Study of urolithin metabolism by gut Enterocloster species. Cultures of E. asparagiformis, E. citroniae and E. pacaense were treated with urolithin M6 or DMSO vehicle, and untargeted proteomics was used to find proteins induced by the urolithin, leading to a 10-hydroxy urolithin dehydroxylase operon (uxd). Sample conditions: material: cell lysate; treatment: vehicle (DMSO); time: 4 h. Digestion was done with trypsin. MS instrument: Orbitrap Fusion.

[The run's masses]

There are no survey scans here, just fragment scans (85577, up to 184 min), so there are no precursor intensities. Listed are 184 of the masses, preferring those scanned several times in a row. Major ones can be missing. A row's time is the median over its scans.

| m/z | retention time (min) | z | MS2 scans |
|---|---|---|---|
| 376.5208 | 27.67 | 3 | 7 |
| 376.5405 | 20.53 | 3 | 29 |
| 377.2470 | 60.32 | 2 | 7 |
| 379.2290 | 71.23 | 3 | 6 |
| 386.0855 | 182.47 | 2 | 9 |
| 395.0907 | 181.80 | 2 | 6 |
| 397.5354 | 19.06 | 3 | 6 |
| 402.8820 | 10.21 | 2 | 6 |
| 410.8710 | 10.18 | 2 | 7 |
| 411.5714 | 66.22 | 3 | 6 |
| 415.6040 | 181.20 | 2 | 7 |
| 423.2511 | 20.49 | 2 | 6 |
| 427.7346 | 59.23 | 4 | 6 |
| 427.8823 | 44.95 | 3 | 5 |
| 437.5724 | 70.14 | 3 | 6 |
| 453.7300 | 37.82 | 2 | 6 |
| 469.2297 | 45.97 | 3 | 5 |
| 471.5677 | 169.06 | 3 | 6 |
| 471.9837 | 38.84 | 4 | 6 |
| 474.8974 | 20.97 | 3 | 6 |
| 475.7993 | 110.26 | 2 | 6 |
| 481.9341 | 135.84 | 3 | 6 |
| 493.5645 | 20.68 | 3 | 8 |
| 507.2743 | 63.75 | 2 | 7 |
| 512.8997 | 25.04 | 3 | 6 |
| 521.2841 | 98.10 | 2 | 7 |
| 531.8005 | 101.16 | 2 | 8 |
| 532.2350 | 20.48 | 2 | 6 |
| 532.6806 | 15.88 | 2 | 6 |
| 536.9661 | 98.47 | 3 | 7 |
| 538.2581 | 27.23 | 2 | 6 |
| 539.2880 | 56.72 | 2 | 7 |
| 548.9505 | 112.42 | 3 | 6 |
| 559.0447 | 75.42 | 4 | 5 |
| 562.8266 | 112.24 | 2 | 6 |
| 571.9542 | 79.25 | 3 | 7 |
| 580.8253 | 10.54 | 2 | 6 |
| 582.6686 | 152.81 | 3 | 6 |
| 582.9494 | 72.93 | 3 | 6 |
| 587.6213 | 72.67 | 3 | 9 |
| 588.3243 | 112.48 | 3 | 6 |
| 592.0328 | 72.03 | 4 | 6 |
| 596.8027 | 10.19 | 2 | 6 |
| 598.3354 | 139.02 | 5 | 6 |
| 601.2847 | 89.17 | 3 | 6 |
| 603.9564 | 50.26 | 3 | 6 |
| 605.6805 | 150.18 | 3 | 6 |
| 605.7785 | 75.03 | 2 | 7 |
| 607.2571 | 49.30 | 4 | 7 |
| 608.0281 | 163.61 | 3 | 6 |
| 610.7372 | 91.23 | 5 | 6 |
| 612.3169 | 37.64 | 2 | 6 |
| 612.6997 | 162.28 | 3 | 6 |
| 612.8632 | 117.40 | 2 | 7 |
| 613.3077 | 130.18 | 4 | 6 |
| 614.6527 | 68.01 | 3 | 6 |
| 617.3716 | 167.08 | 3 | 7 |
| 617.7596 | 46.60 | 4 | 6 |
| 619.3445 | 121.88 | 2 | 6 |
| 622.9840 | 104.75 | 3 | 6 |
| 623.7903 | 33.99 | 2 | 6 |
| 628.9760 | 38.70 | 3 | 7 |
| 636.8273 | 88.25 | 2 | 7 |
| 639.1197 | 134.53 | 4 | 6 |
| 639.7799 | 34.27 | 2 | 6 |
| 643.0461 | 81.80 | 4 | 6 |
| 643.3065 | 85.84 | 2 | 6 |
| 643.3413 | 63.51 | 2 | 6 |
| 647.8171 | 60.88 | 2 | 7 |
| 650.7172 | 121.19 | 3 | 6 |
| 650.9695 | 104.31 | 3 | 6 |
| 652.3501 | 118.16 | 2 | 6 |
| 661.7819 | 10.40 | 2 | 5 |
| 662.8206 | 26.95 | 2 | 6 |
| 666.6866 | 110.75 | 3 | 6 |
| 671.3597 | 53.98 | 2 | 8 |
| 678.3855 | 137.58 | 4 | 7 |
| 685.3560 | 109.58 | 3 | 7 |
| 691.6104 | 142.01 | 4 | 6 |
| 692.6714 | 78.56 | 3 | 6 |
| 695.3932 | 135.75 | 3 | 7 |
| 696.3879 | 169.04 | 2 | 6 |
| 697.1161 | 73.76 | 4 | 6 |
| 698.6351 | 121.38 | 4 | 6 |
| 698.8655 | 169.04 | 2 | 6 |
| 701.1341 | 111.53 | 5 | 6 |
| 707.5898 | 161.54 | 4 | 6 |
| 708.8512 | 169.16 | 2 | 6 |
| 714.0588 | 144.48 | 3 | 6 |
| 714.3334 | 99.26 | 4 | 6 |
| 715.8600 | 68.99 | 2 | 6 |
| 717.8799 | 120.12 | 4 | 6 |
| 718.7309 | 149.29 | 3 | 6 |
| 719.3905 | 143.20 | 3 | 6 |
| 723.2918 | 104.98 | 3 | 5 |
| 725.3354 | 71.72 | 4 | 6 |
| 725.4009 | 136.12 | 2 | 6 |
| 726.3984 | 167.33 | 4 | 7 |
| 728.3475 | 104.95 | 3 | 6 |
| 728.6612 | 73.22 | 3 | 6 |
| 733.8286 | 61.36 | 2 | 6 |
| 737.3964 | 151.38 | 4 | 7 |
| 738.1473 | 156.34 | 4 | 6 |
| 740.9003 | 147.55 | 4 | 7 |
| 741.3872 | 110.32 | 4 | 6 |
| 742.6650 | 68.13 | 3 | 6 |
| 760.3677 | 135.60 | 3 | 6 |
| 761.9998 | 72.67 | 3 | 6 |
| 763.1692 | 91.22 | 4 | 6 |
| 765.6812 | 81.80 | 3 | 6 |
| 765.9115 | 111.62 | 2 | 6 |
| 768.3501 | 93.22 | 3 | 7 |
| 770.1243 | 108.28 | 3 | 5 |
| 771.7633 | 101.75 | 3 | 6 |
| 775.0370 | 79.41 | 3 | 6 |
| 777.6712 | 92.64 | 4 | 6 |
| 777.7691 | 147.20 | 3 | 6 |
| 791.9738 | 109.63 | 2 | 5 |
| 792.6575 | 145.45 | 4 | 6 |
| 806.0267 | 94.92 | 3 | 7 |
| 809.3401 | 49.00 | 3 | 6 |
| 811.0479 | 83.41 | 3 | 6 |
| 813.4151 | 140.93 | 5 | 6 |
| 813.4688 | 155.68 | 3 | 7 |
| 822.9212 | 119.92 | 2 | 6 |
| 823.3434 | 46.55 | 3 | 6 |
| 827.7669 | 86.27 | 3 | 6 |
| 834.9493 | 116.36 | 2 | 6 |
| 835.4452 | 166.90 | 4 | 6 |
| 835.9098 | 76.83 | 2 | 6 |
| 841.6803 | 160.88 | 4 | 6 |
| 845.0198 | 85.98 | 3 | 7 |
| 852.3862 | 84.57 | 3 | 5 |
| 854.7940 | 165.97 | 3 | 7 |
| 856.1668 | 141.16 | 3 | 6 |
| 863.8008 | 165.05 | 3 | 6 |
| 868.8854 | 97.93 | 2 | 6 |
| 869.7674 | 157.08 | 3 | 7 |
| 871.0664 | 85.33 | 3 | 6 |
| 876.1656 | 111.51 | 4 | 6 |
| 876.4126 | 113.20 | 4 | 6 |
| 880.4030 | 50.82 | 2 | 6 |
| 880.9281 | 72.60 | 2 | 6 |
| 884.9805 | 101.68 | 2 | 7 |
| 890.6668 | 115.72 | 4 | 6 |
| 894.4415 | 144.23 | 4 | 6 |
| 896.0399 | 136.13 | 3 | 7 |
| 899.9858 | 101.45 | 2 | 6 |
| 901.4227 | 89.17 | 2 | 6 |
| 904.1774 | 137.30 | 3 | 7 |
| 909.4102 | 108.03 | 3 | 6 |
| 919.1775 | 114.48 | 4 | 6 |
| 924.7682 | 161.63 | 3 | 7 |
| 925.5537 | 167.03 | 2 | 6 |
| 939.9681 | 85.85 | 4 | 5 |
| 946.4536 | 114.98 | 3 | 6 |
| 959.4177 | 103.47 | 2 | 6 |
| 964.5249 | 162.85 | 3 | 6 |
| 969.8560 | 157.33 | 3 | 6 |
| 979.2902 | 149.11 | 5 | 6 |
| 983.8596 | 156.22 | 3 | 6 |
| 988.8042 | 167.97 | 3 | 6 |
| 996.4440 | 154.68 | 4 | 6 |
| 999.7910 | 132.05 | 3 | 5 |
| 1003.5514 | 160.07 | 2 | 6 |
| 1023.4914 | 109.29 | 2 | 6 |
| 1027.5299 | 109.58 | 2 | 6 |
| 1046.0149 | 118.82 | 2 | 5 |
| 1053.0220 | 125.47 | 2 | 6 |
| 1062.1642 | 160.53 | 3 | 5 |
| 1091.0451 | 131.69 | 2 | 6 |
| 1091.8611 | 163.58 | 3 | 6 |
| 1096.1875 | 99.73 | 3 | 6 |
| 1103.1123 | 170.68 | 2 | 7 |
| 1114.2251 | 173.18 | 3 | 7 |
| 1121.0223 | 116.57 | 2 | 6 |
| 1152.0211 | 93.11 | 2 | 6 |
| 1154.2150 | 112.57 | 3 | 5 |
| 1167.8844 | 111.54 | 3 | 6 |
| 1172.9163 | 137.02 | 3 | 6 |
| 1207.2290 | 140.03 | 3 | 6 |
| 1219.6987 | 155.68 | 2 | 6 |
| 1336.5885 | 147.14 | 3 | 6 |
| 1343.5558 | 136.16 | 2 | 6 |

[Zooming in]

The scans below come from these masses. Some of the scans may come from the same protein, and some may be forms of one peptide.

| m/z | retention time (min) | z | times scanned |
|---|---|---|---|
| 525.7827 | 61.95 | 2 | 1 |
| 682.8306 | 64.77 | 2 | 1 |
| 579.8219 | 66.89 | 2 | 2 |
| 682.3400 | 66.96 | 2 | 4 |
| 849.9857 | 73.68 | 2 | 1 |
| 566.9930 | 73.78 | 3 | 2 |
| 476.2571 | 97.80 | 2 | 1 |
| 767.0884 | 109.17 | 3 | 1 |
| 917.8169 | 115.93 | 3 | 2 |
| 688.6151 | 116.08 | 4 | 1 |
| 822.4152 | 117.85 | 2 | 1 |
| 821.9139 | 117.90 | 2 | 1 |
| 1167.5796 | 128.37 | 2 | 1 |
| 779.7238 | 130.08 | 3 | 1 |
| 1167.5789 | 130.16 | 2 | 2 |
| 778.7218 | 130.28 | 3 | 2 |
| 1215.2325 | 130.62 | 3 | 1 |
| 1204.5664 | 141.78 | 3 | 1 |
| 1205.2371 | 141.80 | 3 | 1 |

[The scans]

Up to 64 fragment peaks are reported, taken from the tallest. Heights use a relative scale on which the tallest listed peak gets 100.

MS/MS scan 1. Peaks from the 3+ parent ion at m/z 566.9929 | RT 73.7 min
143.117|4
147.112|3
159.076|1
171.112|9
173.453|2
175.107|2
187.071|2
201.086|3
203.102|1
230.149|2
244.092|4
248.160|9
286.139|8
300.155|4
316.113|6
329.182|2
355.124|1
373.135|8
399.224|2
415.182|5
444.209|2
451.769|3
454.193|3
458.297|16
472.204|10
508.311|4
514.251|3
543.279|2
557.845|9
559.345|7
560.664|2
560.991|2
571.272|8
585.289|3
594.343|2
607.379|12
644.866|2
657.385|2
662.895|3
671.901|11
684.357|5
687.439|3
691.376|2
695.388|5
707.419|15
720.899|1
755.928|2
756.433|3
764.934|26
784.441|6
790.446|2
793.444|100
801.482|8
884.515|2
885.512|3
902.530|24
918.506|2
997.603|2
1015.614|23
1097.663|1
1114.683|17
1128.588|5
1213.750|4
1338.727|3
Ion assignments:
y1	147.112
y2	248.160
y4	458.297
y5	559.345
y6	687.439
y7	801.482
y8	902.530
y8^2	451.769
y9	1015.614
y9^2	508.311
y10	1114.683
y10^2	557.845
y11	1213.750
y11^2	607.379
y12^2	671.901
y13^2	707.419
y14^2	764.934
y15^2	793.444
b2	171.112
b3	286.139
b6	585.289
b7	684.357
b13	1338.727
y2-H2O	230.149
y8-H2O	884.515
y8-NH3	885.512
y9-H2O	997.603
y10-NH3	1097.663
y12-H2O^2	662.895
y14-H2O^2	755.928
a2	143.117
precursor-H2O^3	560.991
int(DA-CO)	159.076
int(DA)	187.071
int(AE)	201.086
int(GDA)	244.092
int(AEV)	300.155
int(DAE)	316.113
int(ITN)	329.182
int(GDAE)	373.135
int(AEVV)	399.224
int(DAEV)	415.182
y14-H2O^2 13C	756.433
Leading candidate: IGDAEVVITNKTPITK (confidence 99%)
Source protein: D-2-hydroxyacid dehydrogenase (ABID13_002832, A0A3E2VS58, Enterocloster citroniae)

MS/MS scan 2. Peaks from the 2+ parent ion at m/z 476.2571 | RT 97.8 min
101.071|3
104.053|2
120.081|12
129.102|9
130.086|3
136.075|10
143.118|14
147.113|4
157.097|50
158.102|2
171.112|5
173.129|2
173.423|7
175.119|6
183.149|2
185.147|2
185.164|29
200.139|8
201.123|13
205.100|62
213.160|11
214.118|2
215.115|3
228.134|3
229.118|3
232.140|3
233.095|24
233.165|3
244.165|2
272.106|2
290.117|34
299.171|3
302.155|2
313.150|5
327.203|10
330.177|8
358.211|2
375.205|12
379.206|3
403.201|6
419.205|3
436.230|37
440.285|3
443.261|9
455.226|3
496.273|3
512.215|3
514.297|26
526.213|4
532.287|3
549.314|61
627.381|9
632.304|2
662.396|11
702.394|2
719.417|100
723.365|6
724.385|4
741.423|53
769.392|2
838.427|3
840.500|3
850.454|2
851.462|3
Ion assignments:
y1	175.119
y2	232.140
y3	379.206
y4	436.230
y5	549.314
y6	662.396
y7	719.417
y8	850.454
b2	233.095
b3	290.117
b4	403.201
y2-NH3	215.115
y4-NH3	419.205
y5-NH3	532.287
y7-NH3	702.394
b3-H2O	272.106
a2	205.100
a4	375.205
int(GI-CO)	143.118
int(GI)	171.112
int(MGI)	302.155
immonium M	104.053
immonium F	120.081
Leading candidate: TMGIIGFGR (confidence 99%)
Source protein: D-2-hydroxyacid dehydrogenase (ABID13_002832, A0A3E2VS58, Enterocloster citroniae)

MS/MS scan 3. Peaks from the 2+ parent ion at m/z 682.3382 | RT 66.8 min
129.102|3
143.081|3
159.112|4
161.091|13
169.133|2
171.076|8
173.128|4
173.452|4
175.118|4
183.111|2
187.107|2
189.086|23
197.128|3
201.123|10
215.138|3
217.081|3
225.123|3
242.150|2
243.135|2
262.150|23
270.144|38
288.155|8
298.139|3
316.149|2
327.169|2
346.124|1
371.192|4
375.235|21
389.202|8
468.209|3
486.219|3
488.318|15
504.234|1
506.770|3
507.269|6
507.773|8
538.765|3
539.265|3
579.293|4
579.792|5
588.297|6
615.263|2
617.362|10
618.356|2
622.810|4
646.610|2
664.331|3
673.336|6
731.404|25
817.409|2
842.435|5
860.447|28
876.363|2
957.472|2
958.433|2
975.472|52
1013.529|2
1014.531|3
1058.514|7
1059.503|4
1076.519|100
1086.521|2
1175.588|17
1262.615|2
Ion assignments:
y1	175.118
y2	262.150
y3	375.235
y4	488.318
y5	617.362
y6	731.404
y7	860.447
y8	975.472
y9	1076.519
y9^2	538.765
y10	1175.588
y10^2	588.297
y11	1262.615
b2	189.086
b3	288.155
b4	389.202
b5	504.234
b8	876.363
y7-H2O	842.435
y9-H2O	1058.514
y9-NH3	1059.503
y10-H2O^2	579.293
y11-H2O^2	622.810
b2-H2O	171.076
b3-H2O	270.144
b4-H2O	371.192
b5-H2O	486.219
b6-H2O	615.263
a2	161.091
precursor-H2O^2	673.336
int(SV-CO)	159.112
int(VT-CO)	173.128
int(VT-H2O)	183.111
int(SV)	187.107
int(VT)	201.123
int(EI-CO)	215.138
int(TD)	217.081
int(EI-H2O)	225.123
int(EI)	243.135
int(VTD-H2O)	298.139
int(VTD)	316.149
int(TDE)	346.124
y9^2 13C	539.265
y10-H2O^2 13C	579.792
Leading candidate: TSVTDENEIISR (confidence 99%)
Source protein: D-2-hydroxyacid dehydrogenase (ABID13_002832, A0A3E2VS58, Enterocloster citroniae)

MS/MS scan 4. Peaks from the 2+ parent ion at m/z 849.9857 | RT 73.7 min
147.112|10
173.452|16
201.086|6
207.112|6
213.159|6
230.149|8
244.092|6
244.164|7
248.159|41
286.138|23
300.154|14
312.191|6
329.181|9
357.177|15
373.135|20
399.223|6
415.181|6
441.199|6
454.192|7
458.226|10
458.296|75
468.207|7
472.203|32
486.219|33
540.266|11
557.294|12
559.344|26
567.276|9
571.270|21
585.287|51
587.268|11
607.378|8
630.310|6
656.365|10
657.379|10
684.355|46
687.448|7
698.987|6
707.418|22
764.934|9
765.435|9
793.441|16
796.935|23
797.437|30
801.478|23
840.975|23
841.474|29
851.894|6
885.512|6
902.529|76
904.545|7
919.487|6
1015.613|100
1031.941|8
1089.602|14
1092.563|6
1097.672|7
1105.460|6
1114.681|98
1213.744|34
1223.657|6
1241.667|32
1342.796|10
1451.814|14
Same neutral mass as scan 1, in a different charge state and at about the same time. Recurring here: that scan's y8, y9, y10, y11, y11^2, y13^2, y14^2 and y15^2.
Ion assignments:
y1	147.112
y2	248.159
y4	458.296
y5	559.344
y7	801.478
y8	902.529
y9	1015.613
y10	1114.681
y11	1213.744
y11^2	607.378
y12	1342.796
y13^2	707.418
y14^2	764.934
y15^2	793.441
b3	286.138
b4	357.177
b5	486.219
b6	585.287
b7	684.355
b8	797.437
b12	1241.667
b14	1451.814
y2-H2O	230.149
y8-NH3	885.512
b5-H2O	468.207
b6-H2O	567.276
b12-H2O	1223.657
a4	329.181
a5	458.226
a6	557.294
a7	656.365
precursor-H2O^2	840.975
precursor-NH3^2	841.474
int(AE)	201.086
int(VI)	213.159
int(GDA)	244.092
int(AEV)	300.154
int(TPI)	312.191
int(GDAE)	373.135
int(AEVV)	399.223
int(DAEV)	415.181
y14^2 13C	765.435
Leading candidate: IGDAEVVITNKTPITK (confidence 99%)
Source protein: D-2-hydroxyacid dehydrogenase (ABID13_002832, A0A3E2VS58, Enterocloster citroniae)

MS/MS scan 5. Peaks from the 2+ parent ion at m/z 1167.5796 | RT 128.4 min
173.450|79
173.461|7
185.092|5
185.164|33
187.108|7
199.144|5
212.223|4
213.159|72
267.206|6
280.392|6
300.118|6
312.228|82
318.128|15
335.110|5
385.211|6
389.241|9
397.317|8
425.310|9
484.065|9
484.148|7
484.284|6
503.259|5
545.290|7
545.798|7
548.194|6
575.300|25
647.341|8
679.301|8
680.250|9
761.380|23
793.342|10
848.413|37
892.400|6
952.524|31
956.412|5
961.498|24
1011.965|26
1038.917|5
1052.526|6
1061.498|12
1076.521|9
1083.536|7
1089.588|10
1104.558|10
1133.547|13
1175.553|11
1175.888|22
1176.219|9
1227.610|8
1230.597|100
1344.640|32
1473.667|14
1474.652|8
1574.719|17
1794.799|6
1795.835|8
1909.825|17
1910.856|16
Ion assignments:
y3	389.241
y5	575.300
y6	761.380
y7	848.413
y8	961.498
y9	1076.521
y10	1133.547
y11	1230.597
y12	1344.640
y13	1473.667
y14	1574.719
y16	1794.799
y17	1909.825
y18^2	1011.965
y19^2	1061.498
b2	213.159
b3	312.228
b4	425.310
b10	1104.558
a2	185.164
a4	397.317
int(VV)	199.144
Leading candidate: IVVLDGYTENPGDLSWGELEK (confidence 99%)
Source protein: D-2-hydroxyacid dehydrogenase (ABID13_002832, A0A3E2VS58, Enterocloster citroniae)

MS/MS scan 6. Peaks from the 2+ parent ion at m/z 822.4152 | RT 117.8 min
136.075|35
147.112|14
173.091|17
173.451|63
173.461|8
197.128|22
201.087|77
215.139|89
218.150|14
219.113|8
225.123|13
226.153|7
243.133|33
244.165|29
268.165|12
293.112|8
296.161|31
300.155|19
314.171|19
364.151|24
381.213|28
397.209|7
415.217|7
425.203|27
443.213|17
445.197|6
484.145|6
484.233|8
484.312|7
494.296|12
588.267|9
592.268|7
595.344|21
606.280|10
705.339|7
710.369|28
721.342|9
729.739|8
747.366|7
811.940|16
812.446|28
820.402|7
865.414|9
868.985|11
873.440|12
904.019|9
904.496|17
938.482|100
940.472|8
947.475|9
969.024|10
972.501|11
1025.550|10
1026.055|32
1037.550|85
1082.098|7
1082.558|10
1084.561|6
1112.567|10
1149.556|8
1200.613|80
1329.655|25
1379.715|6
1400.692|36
Ion assignments:
y1	147.112
y2	218.150
y3	381.213
y4	494.296
y5	595.344
y6	710.369
y8	938.482
y9	1037.550
y10	1200.613
y11	1329.655
y12	1400.692
b2	243.133
b3	314.171
b4	443.213
b5	606.280
b6	705.339
b2-H2O	225.123
b3-H2O	296.161
b4-H2O	425.203
b5-H2O	588.267
a2	215.139
a4	415.217
int(AE-CO)	173.091
int(AE)	201.087
int(EY)	293.112
int(AEY)	364.151
immonium Y	136.075
Leading candidate: EIAEYVDLDTLYAK at M+1 (confidence 99%)
Source protein: D-2-hydroxyacid dehydrogenase (ABID13_002832, A0A3E2VS58, Enterocloster citroniae)

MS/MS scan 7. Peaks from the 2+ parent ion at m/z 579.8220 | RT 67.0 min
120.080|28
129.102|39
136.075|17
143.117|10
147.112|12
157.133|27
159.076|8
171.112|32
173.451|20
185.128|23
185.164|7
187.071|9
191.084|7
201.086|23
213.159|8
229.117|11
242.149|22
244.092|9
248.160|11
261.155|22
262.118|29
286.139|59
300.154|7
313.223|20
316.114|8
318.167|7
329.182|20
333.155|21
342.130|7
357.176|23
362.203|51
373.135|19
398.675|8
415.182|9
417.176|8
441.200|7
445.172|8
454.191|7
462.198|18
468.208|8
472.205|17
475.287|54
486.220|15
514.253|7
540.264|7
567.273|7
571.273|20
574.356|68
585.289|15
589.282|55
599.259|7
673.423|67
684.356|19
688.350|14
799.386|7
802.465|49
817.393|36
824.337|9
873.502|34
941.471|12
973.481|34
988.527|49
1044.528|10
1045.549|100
Against scan 4, the neutral mass is about 540.33 Da lighter. The peaks in common include that scan's b3, b4, b5, b6, b7 and y1. Moved by the same mass: scan 4's y7 to 261.155 (y2 here), y8 to 362.203 (y3 here), y9 to 475.287 (y4 here), y10 to 574.356 (y5 here), y11 to 673.423 (y6 here).
Ion assignments:
y1	147.112
y2	261.155
y3	362.203
y4	475.287
y5	574.356
y6	673.423
y7	802.465
y8	873.502
y9	988.527
y10	1045.549
b2	171.112
b3	286.139
b4	357.176
b5	486.220
b6	585.289
b7	684.356
y1-H2O	129.102
b5-H2O	468.208
b6-H2O	567.273
a2	143.117
a4	329.182
int(DA-CO)	159.076
int(VI-CO)	185.164
int(DA)	187.071
int(AE)	201.086
int(VI)	213.159
int(EV)	229.117
int(GDA)	244.092
int(AEV)	300.154
int(DAE)	316.114
int(GDAE)	373.135
int(DAEV)	415.182
Leading candidate: IGDAEVVITNK (confidence 99%)
Source protein: D-2-hydroxyacid dehydrogenase (ABID13_002832, A0A3E2VS58, Enterocloster citroniae)
Looks chimeric with: LAGVEVPEDTK, charge 2, m/z 579.31; its peaks: b2 185.128, b3 242.149, y2 248.160, y5 589.282, y6 688.350, y7 817.393, y9 973.481

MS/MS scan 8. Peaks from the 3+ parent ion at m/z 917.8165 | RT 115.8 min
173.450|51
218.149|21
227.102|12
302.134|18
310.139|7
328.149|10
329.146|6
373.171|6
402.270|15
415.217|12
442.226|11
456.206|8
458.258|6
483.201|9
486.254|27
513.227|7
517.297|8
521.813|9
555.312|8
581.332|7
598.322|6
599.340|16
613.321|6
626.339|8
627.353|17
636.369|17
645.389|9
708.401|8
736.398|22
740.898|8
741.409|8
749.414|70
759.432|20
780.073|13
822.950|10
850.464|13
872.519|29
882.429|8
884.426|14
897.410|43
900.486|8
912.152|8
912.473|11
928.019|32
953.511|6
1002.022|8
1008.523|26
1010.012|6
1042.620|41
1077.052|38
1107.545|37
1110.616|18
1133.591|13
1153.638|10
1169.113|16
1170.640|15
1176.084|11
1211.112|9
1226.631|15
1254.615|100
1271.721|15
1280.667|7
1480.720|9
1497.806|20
Ion assignments:
y2	218.149
y4	402.270
y5	517.297
y6	645.389
y7	759.432
y8	872.519
y10	1042.620
y10^2	521.813
y12	1271.721
y12^2	636.369
y14	1497.806
y14^2	749.414
y15^2	822.950
y17^2	928.019
y18^2	1008.523
y19^2	1077.052
y20^2	1133.591
y21^2	1169.113
y23^3	850.464
b3	302.134
b4	415.217
b5	486.254
b6	599.340
b7	736.398
b8	897.410
b10	1107.545
b11	1254.615
b13	1480.720
b22^2	1211.112
y14-NH3^2	740.898
b6-H2O	581.332
a5	458.258
a7	708.401
int(PE)	227.102
int(PET-H2O)	310.139
int(PET)	328.149
int(PETQ)	456.206
int(ALHC[+58.0055])	483.201
int(PETQG)	513.227
Leading candidate: SDVIALHC[+58.0055]PLFPETQGIINKDAIAK (confidence 90%)
Source protein: D-2-hydroxyacid dehydrogenase (ABID13_002832, A0A3E2VS58, Enterocloster citroniae)

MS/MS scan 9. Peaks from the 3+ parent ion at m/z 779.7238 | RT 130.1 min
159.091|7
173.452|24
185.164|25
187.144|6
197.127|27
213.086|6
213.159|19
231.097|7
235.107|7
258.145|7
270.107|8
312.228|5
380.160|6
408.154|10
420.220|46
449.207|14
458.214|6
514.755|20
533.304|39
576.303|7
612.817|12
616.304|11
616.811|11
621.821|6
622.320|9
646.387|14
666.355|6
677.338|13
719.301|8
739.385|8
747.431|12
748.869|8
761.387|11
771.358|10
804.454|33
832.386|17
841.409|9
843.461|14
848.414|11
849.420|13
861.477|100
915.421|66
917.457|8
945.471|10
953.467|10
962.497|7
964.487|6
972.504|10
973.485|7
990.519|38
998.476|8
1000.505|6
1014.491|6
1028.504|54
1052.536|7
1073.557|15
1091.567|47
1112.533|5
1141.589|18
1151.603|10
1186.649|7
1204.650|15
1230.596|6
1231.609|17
Ion assignments:
y6	761.387
y7	848.414
y11	1230.596
b2	213.159
b3	312.228
b8	861.477
b9	990.519
y2-H2O	258.145
b8-H2O	843.461
b9-H2O	972.504
a2	185.164
int(PGD)	270.107
immonium W	159.091
y7 13C	849.420
y11 13C	1231.609
Leading candidate: IVVLDGYTENPGDLSWGELEK at M+3 (confidence 80%) / something else (confidence 20%)
Source protein: D-2-hydroxyacid dehydrogenase (ABID13_002832, A0A3E2VS58, Enterocloster citroniae), if the peptide is right

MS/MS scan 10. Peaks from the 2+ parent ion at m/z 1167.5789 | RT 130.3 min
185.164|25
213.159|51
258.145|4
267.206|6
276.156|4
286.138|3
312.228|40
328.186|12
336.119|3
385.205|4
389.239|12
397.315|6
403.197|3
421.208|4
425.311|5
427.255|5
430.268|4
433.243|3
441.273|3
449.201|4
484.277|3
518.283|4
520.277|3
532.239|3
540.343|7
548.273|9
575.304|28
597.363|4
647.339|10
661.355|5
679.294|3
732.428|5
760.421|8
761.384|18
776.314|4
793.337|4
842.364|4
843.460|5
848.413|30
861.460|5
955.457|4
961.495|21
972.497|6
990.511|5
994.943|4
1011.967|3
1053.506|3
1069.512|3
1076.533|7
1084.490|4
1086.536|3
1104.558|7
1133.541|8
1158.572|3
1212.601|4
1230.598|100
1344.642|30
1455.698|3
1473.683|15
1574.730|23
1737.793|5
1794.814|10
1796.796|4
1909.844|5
The same precursor as scan 5, but 2 min later. Recurring here: scan 5's y10, y11, y12, y13, y14, y16, y17 and y18^2.
Ion assignments:
y2	276.156
y3	389.239
y4	518.283
y5	575.304
y6	761.384
y7	848.413
y8	961.495
y9	1076.533
y10	1133.541
y11	1230.598
y12	1344.642
y13	1473.683
y14	1574.730
y15	1737.793
y16	1794.814
y17	1909.844
y18^2	1011.967
b2	213.159
b3	312.228
b4	425.311
b5	540.343
b6	597.363
b7	760.421
b9	990.511
b10	1104.558
y2-H2O	258.145
b8-H2O	843.460
b9-H2O	972.497
b10-H2O	1086.536
a2	185.164
a4	397.315
a7	732.428
precursor-H2O^2	1158.572
int(LDG)	286.138
int(VLD)	328.186
int(DGY)	336.119
int(VLDG)	385.205
int(VVLD)	427.255
int(LDGY)	449.201
Leading candidate: IVVLDGYTENPGDLSWGELEK (confidence 99%)
Source protein: D-2-hydroxyacid dehydrogenase (ABID13_002832, A0A3E2VS58, Enterocloster citroniae)

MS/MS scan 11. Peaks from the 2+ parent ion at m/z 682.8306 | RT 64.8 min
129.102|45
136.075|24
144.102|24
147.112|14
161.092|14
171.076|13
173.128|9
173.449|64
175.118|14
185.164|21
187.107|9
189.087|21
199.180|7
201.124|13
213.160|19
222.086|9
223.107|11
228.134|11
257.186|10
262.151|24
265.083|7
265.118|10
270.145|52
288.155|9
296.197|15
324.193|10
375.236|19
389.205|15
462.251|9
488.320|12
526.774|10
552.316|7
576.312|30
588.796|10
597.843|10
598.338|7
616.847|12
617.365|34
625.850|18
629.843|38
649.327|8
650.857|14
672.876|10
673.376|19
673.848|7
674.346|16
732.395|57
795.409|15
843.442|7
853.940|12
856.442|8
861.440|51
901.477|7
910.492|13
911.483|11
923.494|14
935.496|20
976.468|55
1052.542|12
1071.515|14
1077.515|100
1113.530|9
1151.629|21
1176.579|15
Against scan 3, this peptide measures about 0.98 Da heavier. The peaks in common include scan 3's b2, b3, b4, y1, y2, y3, y4 and y5. Shifted by that mass: that scan's y6 to 732.395, y7 to 861.440, y8 to 976.468, y9 to 1077.515, y10 to 1176.579.
Ion assignments:
y1	175.118
y2	262.151
y3	375.236
y4	488.320
y5	617.365
y6	732.395
y7	861.440
y8	976.468
y9	1077.515
y10	1176.579
y10^2	588.796
b2	189.087
b3	288.155
b4	389.205
b2-H2O	171.076
b3-H2O	270.145
a2	161.092
int(VT-CO)	173.128
int(SV)	187.107
int(VT)	201.124
Leading candidate: TSVTDEN[+0.9840]EIISR (confidence 99%)
Source protein: D-2-hydroxyacid dehydrogenase (ABID13_002832, A0A3E2VS58, Enterocloster citroniae)

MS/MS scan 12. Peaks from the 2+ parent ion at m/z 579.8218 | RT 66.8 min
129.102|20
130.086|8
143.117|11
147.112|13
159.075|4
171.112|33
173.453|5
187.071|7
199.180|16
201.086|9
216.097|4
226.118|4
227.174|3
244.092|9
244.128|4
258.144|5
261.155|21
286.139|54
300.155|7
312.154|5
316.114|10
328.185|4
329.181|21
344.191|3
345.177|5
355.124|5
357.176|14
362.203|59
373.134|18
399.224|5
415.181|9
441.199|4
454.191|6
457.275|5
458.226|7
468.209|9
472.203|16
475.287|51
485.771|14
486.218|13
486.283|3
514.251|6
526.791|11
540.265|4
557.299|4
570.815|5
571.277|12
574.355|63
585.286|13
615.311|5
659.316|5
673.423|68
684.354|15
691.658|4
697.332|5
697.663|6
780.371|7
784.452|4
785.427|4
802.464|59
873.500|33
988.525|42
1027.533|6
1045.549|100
The same precursor as scan 7 and at about the same time. Shared peaks include that scan's y3, y4, y5, y6, y7, y8, y9 and y10.
Ion assignments:
y1	147.112
y2	261.155
y3	362.203
y4	475.287
y5	574.355
y6	673.423
y7	802.464
y8	873.500
y9	988.525
y10	1045.549
b2	171.112
b3	286.139
b4	357.176
b5	486.218
b6	585.286
b7	684.354
y1-H2O	129.102
y1-NH3	130.086
y2-NH3	244.128
y3-H2O	344.191
y3-NH3	345.177
y4-H2O	457.275
y7-H2O	784.452
y10-H2O	1027.533
b5-H2O	468.209
a2	143.117
a3	258.144
a4	329.181
a5	458.226
precursor-H2O^2	570.815
int(DA-CO)	159.075
int(DA)	187.071
int(AE)	201.086
int(TN)	216.097
int(GDA)	244.092
int(AEV)	300.155
int(DAE)	316.114
int(EVV)	328.185
int(GDAE)	373.134
int(AEVV)	399.224
int(DAEV)	415.181
Leading candidate: IGDAEVVITNK (confidence 99%)
Source protein: D-2-hydroxyacid dehydrogenase (ABID13_002832, A0A3E2VS58, Enterocloster citroniae)

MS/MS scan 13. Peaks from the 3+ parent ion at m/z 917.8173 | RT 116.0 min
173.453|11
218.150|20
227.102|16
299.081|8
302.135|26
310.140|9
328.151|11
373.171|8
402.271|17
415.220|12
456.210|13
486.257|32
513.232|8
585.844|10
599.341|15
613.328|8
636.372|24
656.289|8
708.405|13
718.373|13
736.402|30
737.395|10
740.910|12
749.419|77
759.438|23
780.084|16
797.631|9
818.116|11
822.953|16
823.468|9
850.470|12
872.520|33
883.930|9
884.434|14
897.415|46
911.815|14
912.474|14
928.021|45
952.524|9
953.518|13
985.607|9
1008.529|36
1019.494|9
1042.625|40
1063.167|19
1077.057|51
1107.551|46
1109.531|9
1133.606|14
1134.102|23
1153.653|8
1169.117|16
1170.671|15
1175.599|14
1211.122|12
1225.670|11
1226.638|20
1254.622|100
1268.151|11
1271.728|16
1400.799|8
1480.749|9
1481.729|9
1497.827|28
Same precursor as scan 8 and at about the same time. The peaks in common include that scan's y14^2, y15^2, y17^2, y18^2, y19^2, y20^2, y21^2 and y23^3.
Ion assignments:
y2	218.150
y4	402.271
y7	759.438
y8	872.520
y9	985.607
y10	1042.625
y11^2	585.844
y12	1271.728
y12^2	636.372
y14	1497.827
y14^2	749.419
y15^2	822.953
y17^2	928.021
y18^2	1008.529
y19^2	1077.057
y20^2	1133.606
y21^2	1169.117
y22^2	1225.670
y23^3	850.470
b3	302.135
b4	415.220
b5	486.257
b6	599.341
b7	736.402
b8	897.415
b10	1107.551
b11	1254.622
b16^2	883.930
b21^2	1175.599
b22^2	1211.122
y11-NH3	1153.653
y14-NH3^2	740.910
a7	708.405
precursor-H2O^3	911.815
int(PE)	227.102
int(HC[+58.0055])	299.081
int(PET-H2O)	310.140
int(PET)	328.151
int(PETQ)	456.210
int(PETQG)	513.232
b16^2 13C	884.434
y20^2 13C	1134.102
Leading candidate: SDVIALHC[+58.0055]PLFPETQGIINKDAIAK (confidence 90%)
Source protein: D-2-hydroxyacid dehydrogenase (ABID13_002832, A0A3E2VS58, Enterocloster citroniae)

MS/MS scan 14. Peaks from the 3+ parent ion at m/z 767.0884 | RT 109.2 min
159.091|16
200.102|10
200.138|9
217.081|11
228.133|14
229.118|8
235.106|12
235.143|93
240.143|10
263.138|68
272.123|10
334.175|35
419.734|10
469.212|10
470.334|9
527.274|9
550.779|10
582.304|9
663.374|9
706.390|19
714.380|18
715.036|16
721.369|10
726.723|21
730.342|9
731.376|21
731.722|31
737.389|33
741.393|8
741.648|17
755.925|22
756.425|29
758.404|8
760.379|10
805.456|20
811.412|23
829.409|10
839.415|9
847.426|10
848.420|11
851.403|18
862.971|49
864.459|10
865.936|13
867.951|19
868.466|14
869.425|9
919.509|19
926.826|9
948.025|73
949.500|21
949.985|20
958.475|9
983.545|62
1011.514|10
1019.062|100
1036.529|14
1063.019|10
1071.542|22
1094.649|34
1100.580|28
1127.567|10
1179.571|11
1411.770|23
Ion assignments:
y4	470.334
y7	756.425
y10	1094.649
y13	1411.770
y13^2	706.390
y14^2	755.925
y15^2	805.456
y16^2	862.971
y17^2	919.509
y18^2	948.025
y19^2	983.545
y20^2	1019.062
b2	263.138
b3	334.175
a2	235.143
int(AAG)	200.102
int(LD)	229.118
int(YA)	235.106
Leading candidate: VYAAGLDVVSTEPIKGDNPLLK (confidence 99%)
Source protein: a variant or close relative of D-2-hydroxyacid dehydrogenase (ABID13_002832, A0A3E2VS58, Enterocloster citroniae)

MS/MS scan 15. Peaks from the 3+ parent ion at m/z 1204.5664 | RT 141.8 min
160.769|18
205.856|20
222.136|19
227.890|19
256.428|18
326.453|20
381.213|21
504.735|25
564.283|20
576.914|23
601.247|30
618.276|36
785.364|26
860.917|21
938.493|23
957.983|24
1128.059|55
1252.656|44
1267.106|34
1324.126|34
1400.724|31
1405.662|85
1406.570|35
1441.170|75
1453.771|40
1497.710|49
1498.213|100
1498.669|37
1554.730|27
Ion assignments:
y3	381.213
y8	938.493
y17^2	957.983
y20^2	1128.059
y23^2	1324.126
y24^2	1405.662
y25^2	1441.170
y26^2	1497.710
b6	618.276
b6-NH3	601.247
b8-NH3	785.364
y26^2 13C	1498.213
Leading candidate: AMGMNILAYDNYPNESGKEIAEYVDLDTLYAK (confidence 90%)
Source protein: D-2-hydroxyacid dehydrogenase (ABID13_002832, A0A3E2VS58, Enterocloster citroniae)

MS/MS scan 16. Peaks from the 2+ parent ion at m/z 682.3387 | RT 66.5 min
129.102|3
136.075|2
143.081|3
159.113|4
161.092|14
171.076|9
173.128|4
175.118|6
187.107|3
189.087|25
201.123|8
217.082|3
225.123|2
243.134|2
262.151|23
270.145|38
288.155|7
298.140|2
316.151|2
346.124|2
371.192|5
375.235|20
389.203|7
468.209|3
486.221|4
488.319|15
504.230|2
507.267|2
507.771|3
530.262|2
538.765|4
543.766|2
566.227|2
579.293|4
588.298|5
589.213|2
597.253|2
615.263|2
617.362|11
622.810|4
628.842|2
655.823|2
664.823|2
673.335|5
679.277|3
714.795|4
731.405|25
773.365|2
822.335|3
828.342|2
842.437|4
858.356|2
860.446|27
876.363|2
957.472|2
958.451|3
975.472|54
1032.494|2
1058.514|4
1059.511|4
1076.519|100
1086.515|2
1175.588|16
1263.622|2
The same precursor as scan 3 and at about the same time. Shared peaks include that scan's y5, y6, y7, y8, y9, y9^2, y10 and y10^2.
Ion assignments:
y1	175.118
y2	262.151
y3	375.235
y4	488.319
y5	617.362
y6	731.405
y7	860.446
y8	975.472
y9	1076.519
y9^2	538.765
y10	1175.588
y10^2	588.298
b2	189.087
b3	288.155
b4	389.203
b5	504.230
b8	876.363
y7-H2O	842.437
y8-H2O	957.472
y8-NH3	958.451
y9-H2O	1058.514
y10-H2O^2	579.293
y11-H2O^2	622.810
b2-H2O	171.076
b3-H2O	270.145
b4-H2O	371.192
b5-H2O	486.221
b6-H2O	615.263
a2	161.092
precursor-H2O^2	673.335
int(SV-CO)	159.113
int(VT-CO)	173.128
int(SV)	187.107
int(VT)	201.123
int(TD)	217.082
int(EI-H2O)	225.123
int(EI)	243.134
int(VTD-H2O)	298.140
int(VTD)	316.151
int(TDE)	346.124
y9-H2O 13C	1059.511
Leading candidate: TSVTDENEIISR (confidence 99%)
Source protein: D-2-hydroxyacid dehydrogenase (ABID13_002832, A0A3E2VS58, Enterocloster citroniae)

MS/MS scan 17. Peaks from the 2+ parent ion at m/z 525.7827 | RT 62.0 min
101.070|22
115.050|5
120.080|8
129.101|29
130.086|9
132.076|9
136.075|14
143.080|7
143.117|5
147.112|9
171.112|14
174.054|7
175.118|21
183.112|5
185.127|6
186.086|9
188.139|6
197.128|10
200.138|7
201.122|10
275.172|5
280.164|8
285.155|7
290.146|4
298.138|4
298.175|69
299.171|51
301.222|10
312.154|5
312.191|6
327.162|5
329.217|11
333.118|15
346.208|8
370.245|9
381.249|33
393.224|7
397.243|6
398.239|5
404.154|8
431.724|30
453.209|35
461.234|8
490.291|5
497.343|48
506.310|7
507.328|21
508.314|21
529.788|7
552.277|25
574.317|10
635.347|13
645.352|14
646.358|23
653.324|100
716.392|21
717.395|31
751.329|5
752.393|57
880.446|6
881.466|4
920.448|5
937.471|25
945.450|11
Ion assignments:
y1	175.118
y2	290.146
y3	453.209
y4	552.277
y5	653.324
y5^2	327.162
y6	752.393
y7	880.446
y8	937.471
b2	171.112
b3	299.171
b4	398.239
y7-H2O^2	431.724
y8-NH3	920.448
a2	143.117
a4	370.245
int(GQV)	285.155
immonium Q	101.070
immonium Y	136.075
Leading candidate: LGQVTVYDR (confidence 99%)
Source protein: a variant or close relative of D-2-hydroxyacid dehydrogenase (ABID13_002832, A0A3E2VS58, Enterocloster citroniae)

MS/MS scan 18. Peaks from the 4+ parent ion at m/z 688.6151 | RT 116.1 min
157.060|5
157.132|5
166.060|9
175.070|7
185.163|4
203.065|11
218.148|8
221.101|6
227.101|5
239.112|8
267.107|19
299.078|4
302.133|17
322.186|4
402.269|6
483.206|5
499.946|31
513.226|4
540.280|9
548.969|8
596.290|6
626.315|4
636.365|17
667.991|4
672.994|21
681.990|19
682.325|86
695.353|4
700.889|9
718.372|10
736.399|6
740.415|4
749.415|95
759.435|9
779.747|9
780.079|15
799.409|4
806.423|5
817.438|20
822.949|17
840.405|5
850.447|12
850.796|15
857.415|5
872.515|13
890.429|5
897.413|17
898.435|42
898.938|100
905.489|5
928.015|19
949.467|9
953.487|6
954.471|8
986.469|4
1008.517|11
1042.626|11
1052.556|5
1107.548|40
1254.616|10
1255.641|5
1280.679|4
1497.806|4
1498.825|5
Same neutral mass as scan 13, at another charge and at about the same time. The peaks in common include scan 13's y8, y10, y12^2, y14, y14^2, y15^2, y17^2 and y18^2.
Ion assignments:
y2	218.148
y4	402.269
y7	759.435
y8	872.515
y10	1042.626
y12^2	636.365
y13^2	700.889
y14	1497.806
y14^2	749.415
y14^3	499.946
y15^2	822.949
y15^3	548.969
y17^2	928.015
y18^2	1008.517
y19^3	718.372
y21^3	779.747
y22^3	817.438
b2	203.065
b3	302.133
b7	736.399
b8	897.413
b10	1107.548
b11	1254.616
y14-H2O^2	740.415
a2	175.070
int(PE)	227.101
int(HC[+58.0055])	299.078
int(ALH)	322.186
int(PETQG)	513.226
int(PETQGI)	626.315
y21^3 13C	780.079
Leading candidate: SDVIALHC[+58.0055]PLFPETQGIINKDAIAK (confidence 90%)
Source protein: D-2-hydroxyacid dehydrogenase (ABID13_002832, A0A3E2VS58, Enterocloster citroniae)

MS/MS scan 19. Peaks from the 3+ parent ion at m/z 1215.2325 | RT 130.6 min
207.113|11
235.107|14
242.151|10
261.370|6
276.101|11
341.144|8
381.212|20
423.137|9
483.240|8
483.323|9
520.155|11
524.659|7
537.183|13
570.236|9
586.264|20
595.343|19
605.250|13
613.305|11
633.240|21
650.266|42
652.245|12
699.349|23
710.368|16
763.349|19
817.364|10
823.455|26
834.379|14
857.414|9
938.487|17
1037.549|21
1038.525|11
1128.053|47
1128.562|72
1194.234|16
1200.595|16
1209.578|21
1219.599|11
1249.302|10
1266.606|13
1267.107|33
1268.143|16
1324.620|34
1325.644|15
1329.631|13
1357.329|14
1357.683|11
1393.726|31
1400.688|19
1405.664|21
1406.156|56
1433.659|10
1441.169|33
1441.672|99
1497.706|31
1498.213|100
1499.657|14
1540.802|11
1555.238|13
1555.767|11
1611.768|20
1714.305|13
Against scan 15, this peptide measures about 32.00 Da heavier. Recurring here: scan 15's y3, y8, y20^2, y24^2, y25^2 and y26^2. Shifted by that mass: that scan's b6 to 650.266.
Ion assignments:
y3	381.212
y5	595.343
y6	710.368
y7	823.455
y8	938.487
y9	1037.549
y10	1200.595
y11	1329.631
y12	1400.688
y20^2	1128.053
y21^2	1209.578
y22^2	1266.606
y24^2	1405.664
y25^2	1441.169
y26^2	1497.706
b3	276.101
b4	423.137
b5	537.183
b6	650.266
b7	763.349
b8	834.379
b5-NH3	520.155
b6-CH4SO	586.264
b6-NH3	633.240
b7-CH4SO	699.349
b8-NH3	817.364
int(PNE)	341.144
y20^2 13C	1128.562
y22^2 13C	1267.107
y24^2 13C	1406.156
y25^2 13C	1441.672
y26^2 13C	1498.213
Leading candidate: AM[+15.9949]GM[+15.9949]NILAYDNYPNESGKEIAEYVDLDTLYAK (confidence 99%)
Source protein: D-2-hydroxyacid dehydrogenase (ABID13_002832, A0A3E2VS58, Enterocloster citroniae)

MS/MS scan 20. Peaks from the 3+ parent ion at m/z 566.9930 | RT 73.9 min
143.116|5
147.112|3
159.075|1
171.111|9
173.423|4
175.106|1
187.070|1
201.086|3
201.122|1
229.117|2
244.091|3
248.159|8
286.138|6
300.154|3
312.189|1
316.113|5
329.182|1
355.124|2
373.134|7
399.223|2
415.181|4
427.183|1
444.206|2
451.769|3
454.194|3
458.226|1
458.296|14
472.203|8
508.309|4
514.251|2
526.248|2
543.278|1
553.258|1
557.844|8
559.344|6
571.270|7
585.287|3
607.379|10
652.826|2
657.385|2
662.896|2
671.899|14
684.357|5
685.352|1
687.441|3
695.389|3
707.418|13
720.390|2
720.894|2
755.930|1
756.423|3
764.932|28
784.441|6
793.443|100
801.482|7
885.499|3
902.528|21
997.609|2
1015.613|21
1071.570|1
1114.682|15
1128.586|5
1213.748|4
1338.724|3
Same precursor as scan 1 and at about the same time. Shared peaks include scan 1's y10, y10^2, y11, y11^2, y12^2, y13^2, y14^2 and y15^2.
Ion assignments:
y1	147.112
y2	248.159
y4	458.296
y5	559.344
y6	687.441
y7	801.482
y8	902.528
y8^2	451.769
y9	1015.613
y9^2	508.309
y10	1114.682
y10^2	557.844
y11	1213.748
y11^2	607.379
y12^2	671.899
y13^2	707.418
y14^2	764.932
y15^2	793.443
b2	171.111
b3	286.138
b6	585.287
b7	684.357
b13	1338.724
y8-NH3	885.499
y9-H2O	997.609
y12-H2O^2	662.896
y14-H2O^2	755.930
y14-NH3^2	756.423
a2	143.116
int(DA-CO)	159.075
int(DA)	187.070
int(AE)	201.086
int(EV-CO)	201.122
int(EV)	229.117
int(GDA)	244.091
int(AEV)	300.154
int(TPI)	312.189
int(DAE)	316.113
int(ITN)	329.182
int(GDAE)	373.134
int(AEVV)	399.223
int(DAEV)	415.181
Leading candidate: IGDAEVVITNKTPITK (confidence 99%)
Source protein: D-2-hydroxyacid dehydrogenase (ABID13_002832, A0A3E2VS58, Enterocloster citroniae)

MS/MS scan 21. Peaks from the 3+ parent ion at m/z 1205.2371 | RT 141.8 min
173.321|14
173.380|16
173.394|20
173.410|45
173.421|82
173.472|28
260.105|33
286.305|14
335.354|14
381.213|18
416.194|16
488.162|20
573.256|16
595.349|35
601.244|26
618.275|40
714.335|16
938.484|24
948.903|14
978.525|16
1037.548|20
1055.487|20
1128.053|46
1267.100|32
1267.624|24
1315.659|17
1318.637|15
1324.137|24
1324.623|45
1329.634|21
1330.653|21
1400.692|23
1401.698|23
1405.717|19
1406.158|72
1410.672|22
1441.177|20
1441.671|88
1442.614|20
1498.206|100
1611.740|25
Ion assignments:
y3	381.213
y5	595.349
y8	938.484
y9	1037.548
y11	1329.634
y12	1400.692
y20^2	1128.053
y22^2	1267.100
y23^2	1324.623
y24^2	1406.158
y25^2	1441.671
y26^2	1498.206
b3	260.105
b6	618.275
b5-NH3	488.162
b6-NH3	601.244
b7-NH3	714.335
int(GMNI)	416.194
y12 13C	1401.698
Leading candidate: AMGMNILAYDN[+0.9840]YPNESGKEIAEYVDLDTLYAK at M+1 (confidence 85%) / something else (confidence 15%)
Source protein: D-2-hydroxyacid dehydrogenase (ABID13_002832, A0A3E2VS58, Enterocloster citroniae)

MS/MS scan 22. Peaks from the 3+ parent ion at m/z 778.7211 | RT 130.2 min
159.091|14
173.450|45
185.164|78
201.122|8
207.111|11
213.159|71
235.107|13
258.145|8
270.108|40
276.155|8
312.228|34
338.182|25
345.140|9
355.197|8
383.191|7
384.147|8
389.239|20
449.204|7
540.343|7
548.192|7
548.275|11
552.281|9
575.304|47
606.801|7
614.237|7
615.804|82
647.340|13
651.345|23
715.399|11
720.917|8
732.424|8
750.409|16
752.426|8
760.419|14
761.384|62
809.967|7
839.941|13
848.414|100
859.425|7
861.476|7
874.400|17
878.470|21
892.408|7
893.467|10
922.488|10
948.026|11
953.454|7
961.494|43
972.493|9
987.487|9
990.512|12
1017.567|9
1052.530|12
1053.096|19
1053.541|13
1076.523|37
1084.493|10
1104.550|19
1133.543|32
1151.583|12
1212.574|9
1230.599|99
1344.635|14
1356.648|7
The same neutral mass as scan 10, at another charge and at about the same time. The peaks in common include that scan's y5, y6, y7, y8, y9, y10, y11 and y12.
Ion assignments:
y2	276.155
y3	389.239
y5	575.304
y6	761.384
y7	848.414
y8	961.494
y9	1076.523
y10	1133.543
y11	1230.599
y11^2	615.804
y12	1344.635
b2	213.159
b3	312.228
b5	540.343
b7	760.419
b8	861.476
b9	990.512
b10	1104.550
y2-H2O	258.145
y11-H2O	1212.574
y11-H2O^2	606.801
b9-H2O	972.493
a2	185.164
a7	732.424
int(LS)	201.122
int(PGD)	270.108
int(TEN)	345.140
int(PGDL)	383.191
int(LDGY)	449.204
immonium W	159.091
Leading candidate: IVVLDGYTENPGDLSWGELEK (confidence 99%)
Source protein: D-2-hydroxyacid dehydrogenase (ABID13_002832, A0A3E2VS58, Enterocloster citroniae)

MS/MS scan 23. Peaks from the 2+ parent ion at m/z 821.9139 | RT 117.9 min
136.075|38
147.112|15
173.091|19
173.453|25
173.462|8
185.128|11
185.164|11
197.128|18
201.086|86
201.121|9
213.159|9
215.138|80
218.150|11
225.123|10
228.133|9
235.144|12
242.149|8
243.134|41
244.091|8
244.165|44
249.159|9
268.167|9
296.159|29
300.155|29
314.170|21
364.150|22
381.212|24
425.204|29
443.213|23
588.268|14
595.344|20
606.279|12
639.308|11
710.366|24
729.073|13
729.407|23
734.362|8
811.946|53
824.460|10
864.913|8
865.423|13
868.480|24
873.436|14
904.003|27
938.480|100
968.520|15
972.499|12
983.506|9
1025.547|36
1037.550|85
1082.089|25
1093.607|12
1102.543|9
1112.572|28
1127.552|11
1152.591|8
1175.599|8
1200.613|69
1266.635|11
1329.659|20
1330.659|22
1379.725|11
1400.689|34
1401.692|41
Compared with scan 19, this peptide measures about 2000.86 Da lighter. The peaks in common include scan 19's y3, y5, y6, y8, y9, y10, y11 and y12.
Ion assignments:
y1	147.112
y2	218.150
y3	381.212
y5	595.344
y6	710.366
y8	938.480
y9	1037.550
y10	1200.613
y11	1329.659
y12	1400.689
b2	243.134
b3	314.170
b4	443.213
b5	606.279
y2-NH3	201.121
b2-H2O	225.123
b3-H2O	296.159
b4-H2O	425.204
b5-H2O	588.268
a2	215.138
int(AE-CO)	173.091
int(IA)	185.128
int(AE)	201.086
int(AEY)	364.150
immonium Y	136.075
y11 13C	1330.659
y12 13C	1401.692
Leading candidate: EIAEYVDLDTLYAK (confidence 99%)
Source protein: D-2-hydroxyacid dehydrogenase (ABID13_002832, A0A3E2VS58, Enterocloster citroniae)

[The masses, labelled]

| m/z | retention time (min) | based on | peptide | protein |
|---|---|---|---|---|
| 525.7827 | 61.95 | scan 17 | LGQVTVYDR | a variant or close relative of D-2-hydroxyacid dehydrogenase (A0A3E2VS58) |
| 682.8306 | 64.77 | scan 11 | TSVTDEN[+0.9840]EIISR | D-2-hydroxyacid dehydrogenase (A0A3E2VS58) |
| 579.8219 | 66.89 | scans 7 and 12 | IGDAEVVITNK | D-2-hydroxyacid dehydrogenase (A0A3E2VS58) |
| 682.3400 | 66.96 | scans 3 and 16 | TSVTDENEIISR | D-2-hydroxyacid dehydrogenase (A0A3E2VS58) |
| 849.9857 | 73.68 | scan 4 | IGDAEVVITNKTPITK | D-2-hydroxyacid dehydrogenase (A0A3E2VS58) |
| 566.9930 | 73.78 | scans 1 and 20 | IGDAEVVITNKTPITK | D-2-hydroxyacid dehydrogenase (A0A3E2VS58) |
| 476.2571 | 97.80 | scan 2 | TMGIIGFGR | D-2-hydroxyacid dehydrogenase (A0A3E2VS58) |
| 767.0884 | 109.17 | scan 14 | VYAAGLDVVSTEPIKGDNPLLK | a variant or close relative of D-2-hydroxyacid dehydrogenase (A0A3E2VS58) |
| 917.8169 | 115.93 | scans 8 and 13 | SDVIALHC[+58.0055]PLFPETQGIINKDAIAK | D-2-hydroxyacid dehydrogenase (A0A3E2VS58) |
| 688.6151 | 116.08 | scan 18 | SDVIALHC[+58.0055]PLFPETQGIINKDAIAK | D-2-hydroxyacid dehydrogenase (A0A3E2VS58) |
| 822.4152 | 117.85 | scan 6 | EIAEYVDLDTLYAK at M+1 | D-2-hydroxyacid dehydrogenase (A0A3E2VS58) |
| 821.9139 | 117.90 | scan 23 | EIAEYVDLDTLYAK | D-2-hydroxyacid dehydrogenase (A0A3E2VS58) |
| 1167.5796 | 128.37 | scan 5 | IVVLDGYTENPGDLSWGELEK | D-2-hydroxyacid dehydrogenase (A0A3E2VS58) |
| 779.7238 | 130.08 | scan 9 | IVVLDGYTENPGDLSWGELEK at M+3 (uncertain) | D-2-hydroxyacid dehydrogenase (A0A3E2VS58), if the peptide is right |
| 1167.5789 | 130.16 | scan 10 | IVVLDGYTENPGDLSWGELEK | D-2-hydroxyacid dehydrogenase (A0A3E2VS58) |
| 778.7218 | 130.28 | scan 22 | IVVLDGYTENPGDLSWGELEK | D-2-hydroxyacid dehydrogenase (A0A3E2VS58) |
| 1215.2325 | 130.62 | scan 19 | AM[+15.9949]GM[+15.9949]NILAYDNYPNESGKEIAEYVDLDTLYAK | D-2-hydroxyacid dehydrogenase (A0A3E2VS58) |
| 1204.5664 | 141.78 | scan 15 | AMGMNILAYDNYPNESGKEIAEYVDLDTLYAK | D-2-hydroxyacid dehydrogenase (A0A3E2VS58) |
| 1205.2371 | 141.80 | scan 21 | AMGMNILAYDN[+0.9840]YPNESGKEIAEYVDLDTLYAK at M+1 | D-2-hydroxyacid dehydrogenase (A0A3E2VS58) |

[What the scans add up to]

- Scans 1, 2, 3, 4, 5, 6, 7, 8, 10, 11, 12, 13, 14, 15, 16, 17, 18, 19, 20, 21, 22 and 23: 10 peptides of D-2-hydroxyacid dehydrogenase (ABID13_002832, A0A3E2VS58, Enterocloster citroniae) or of its close relatives. Scan 9 may belong here too.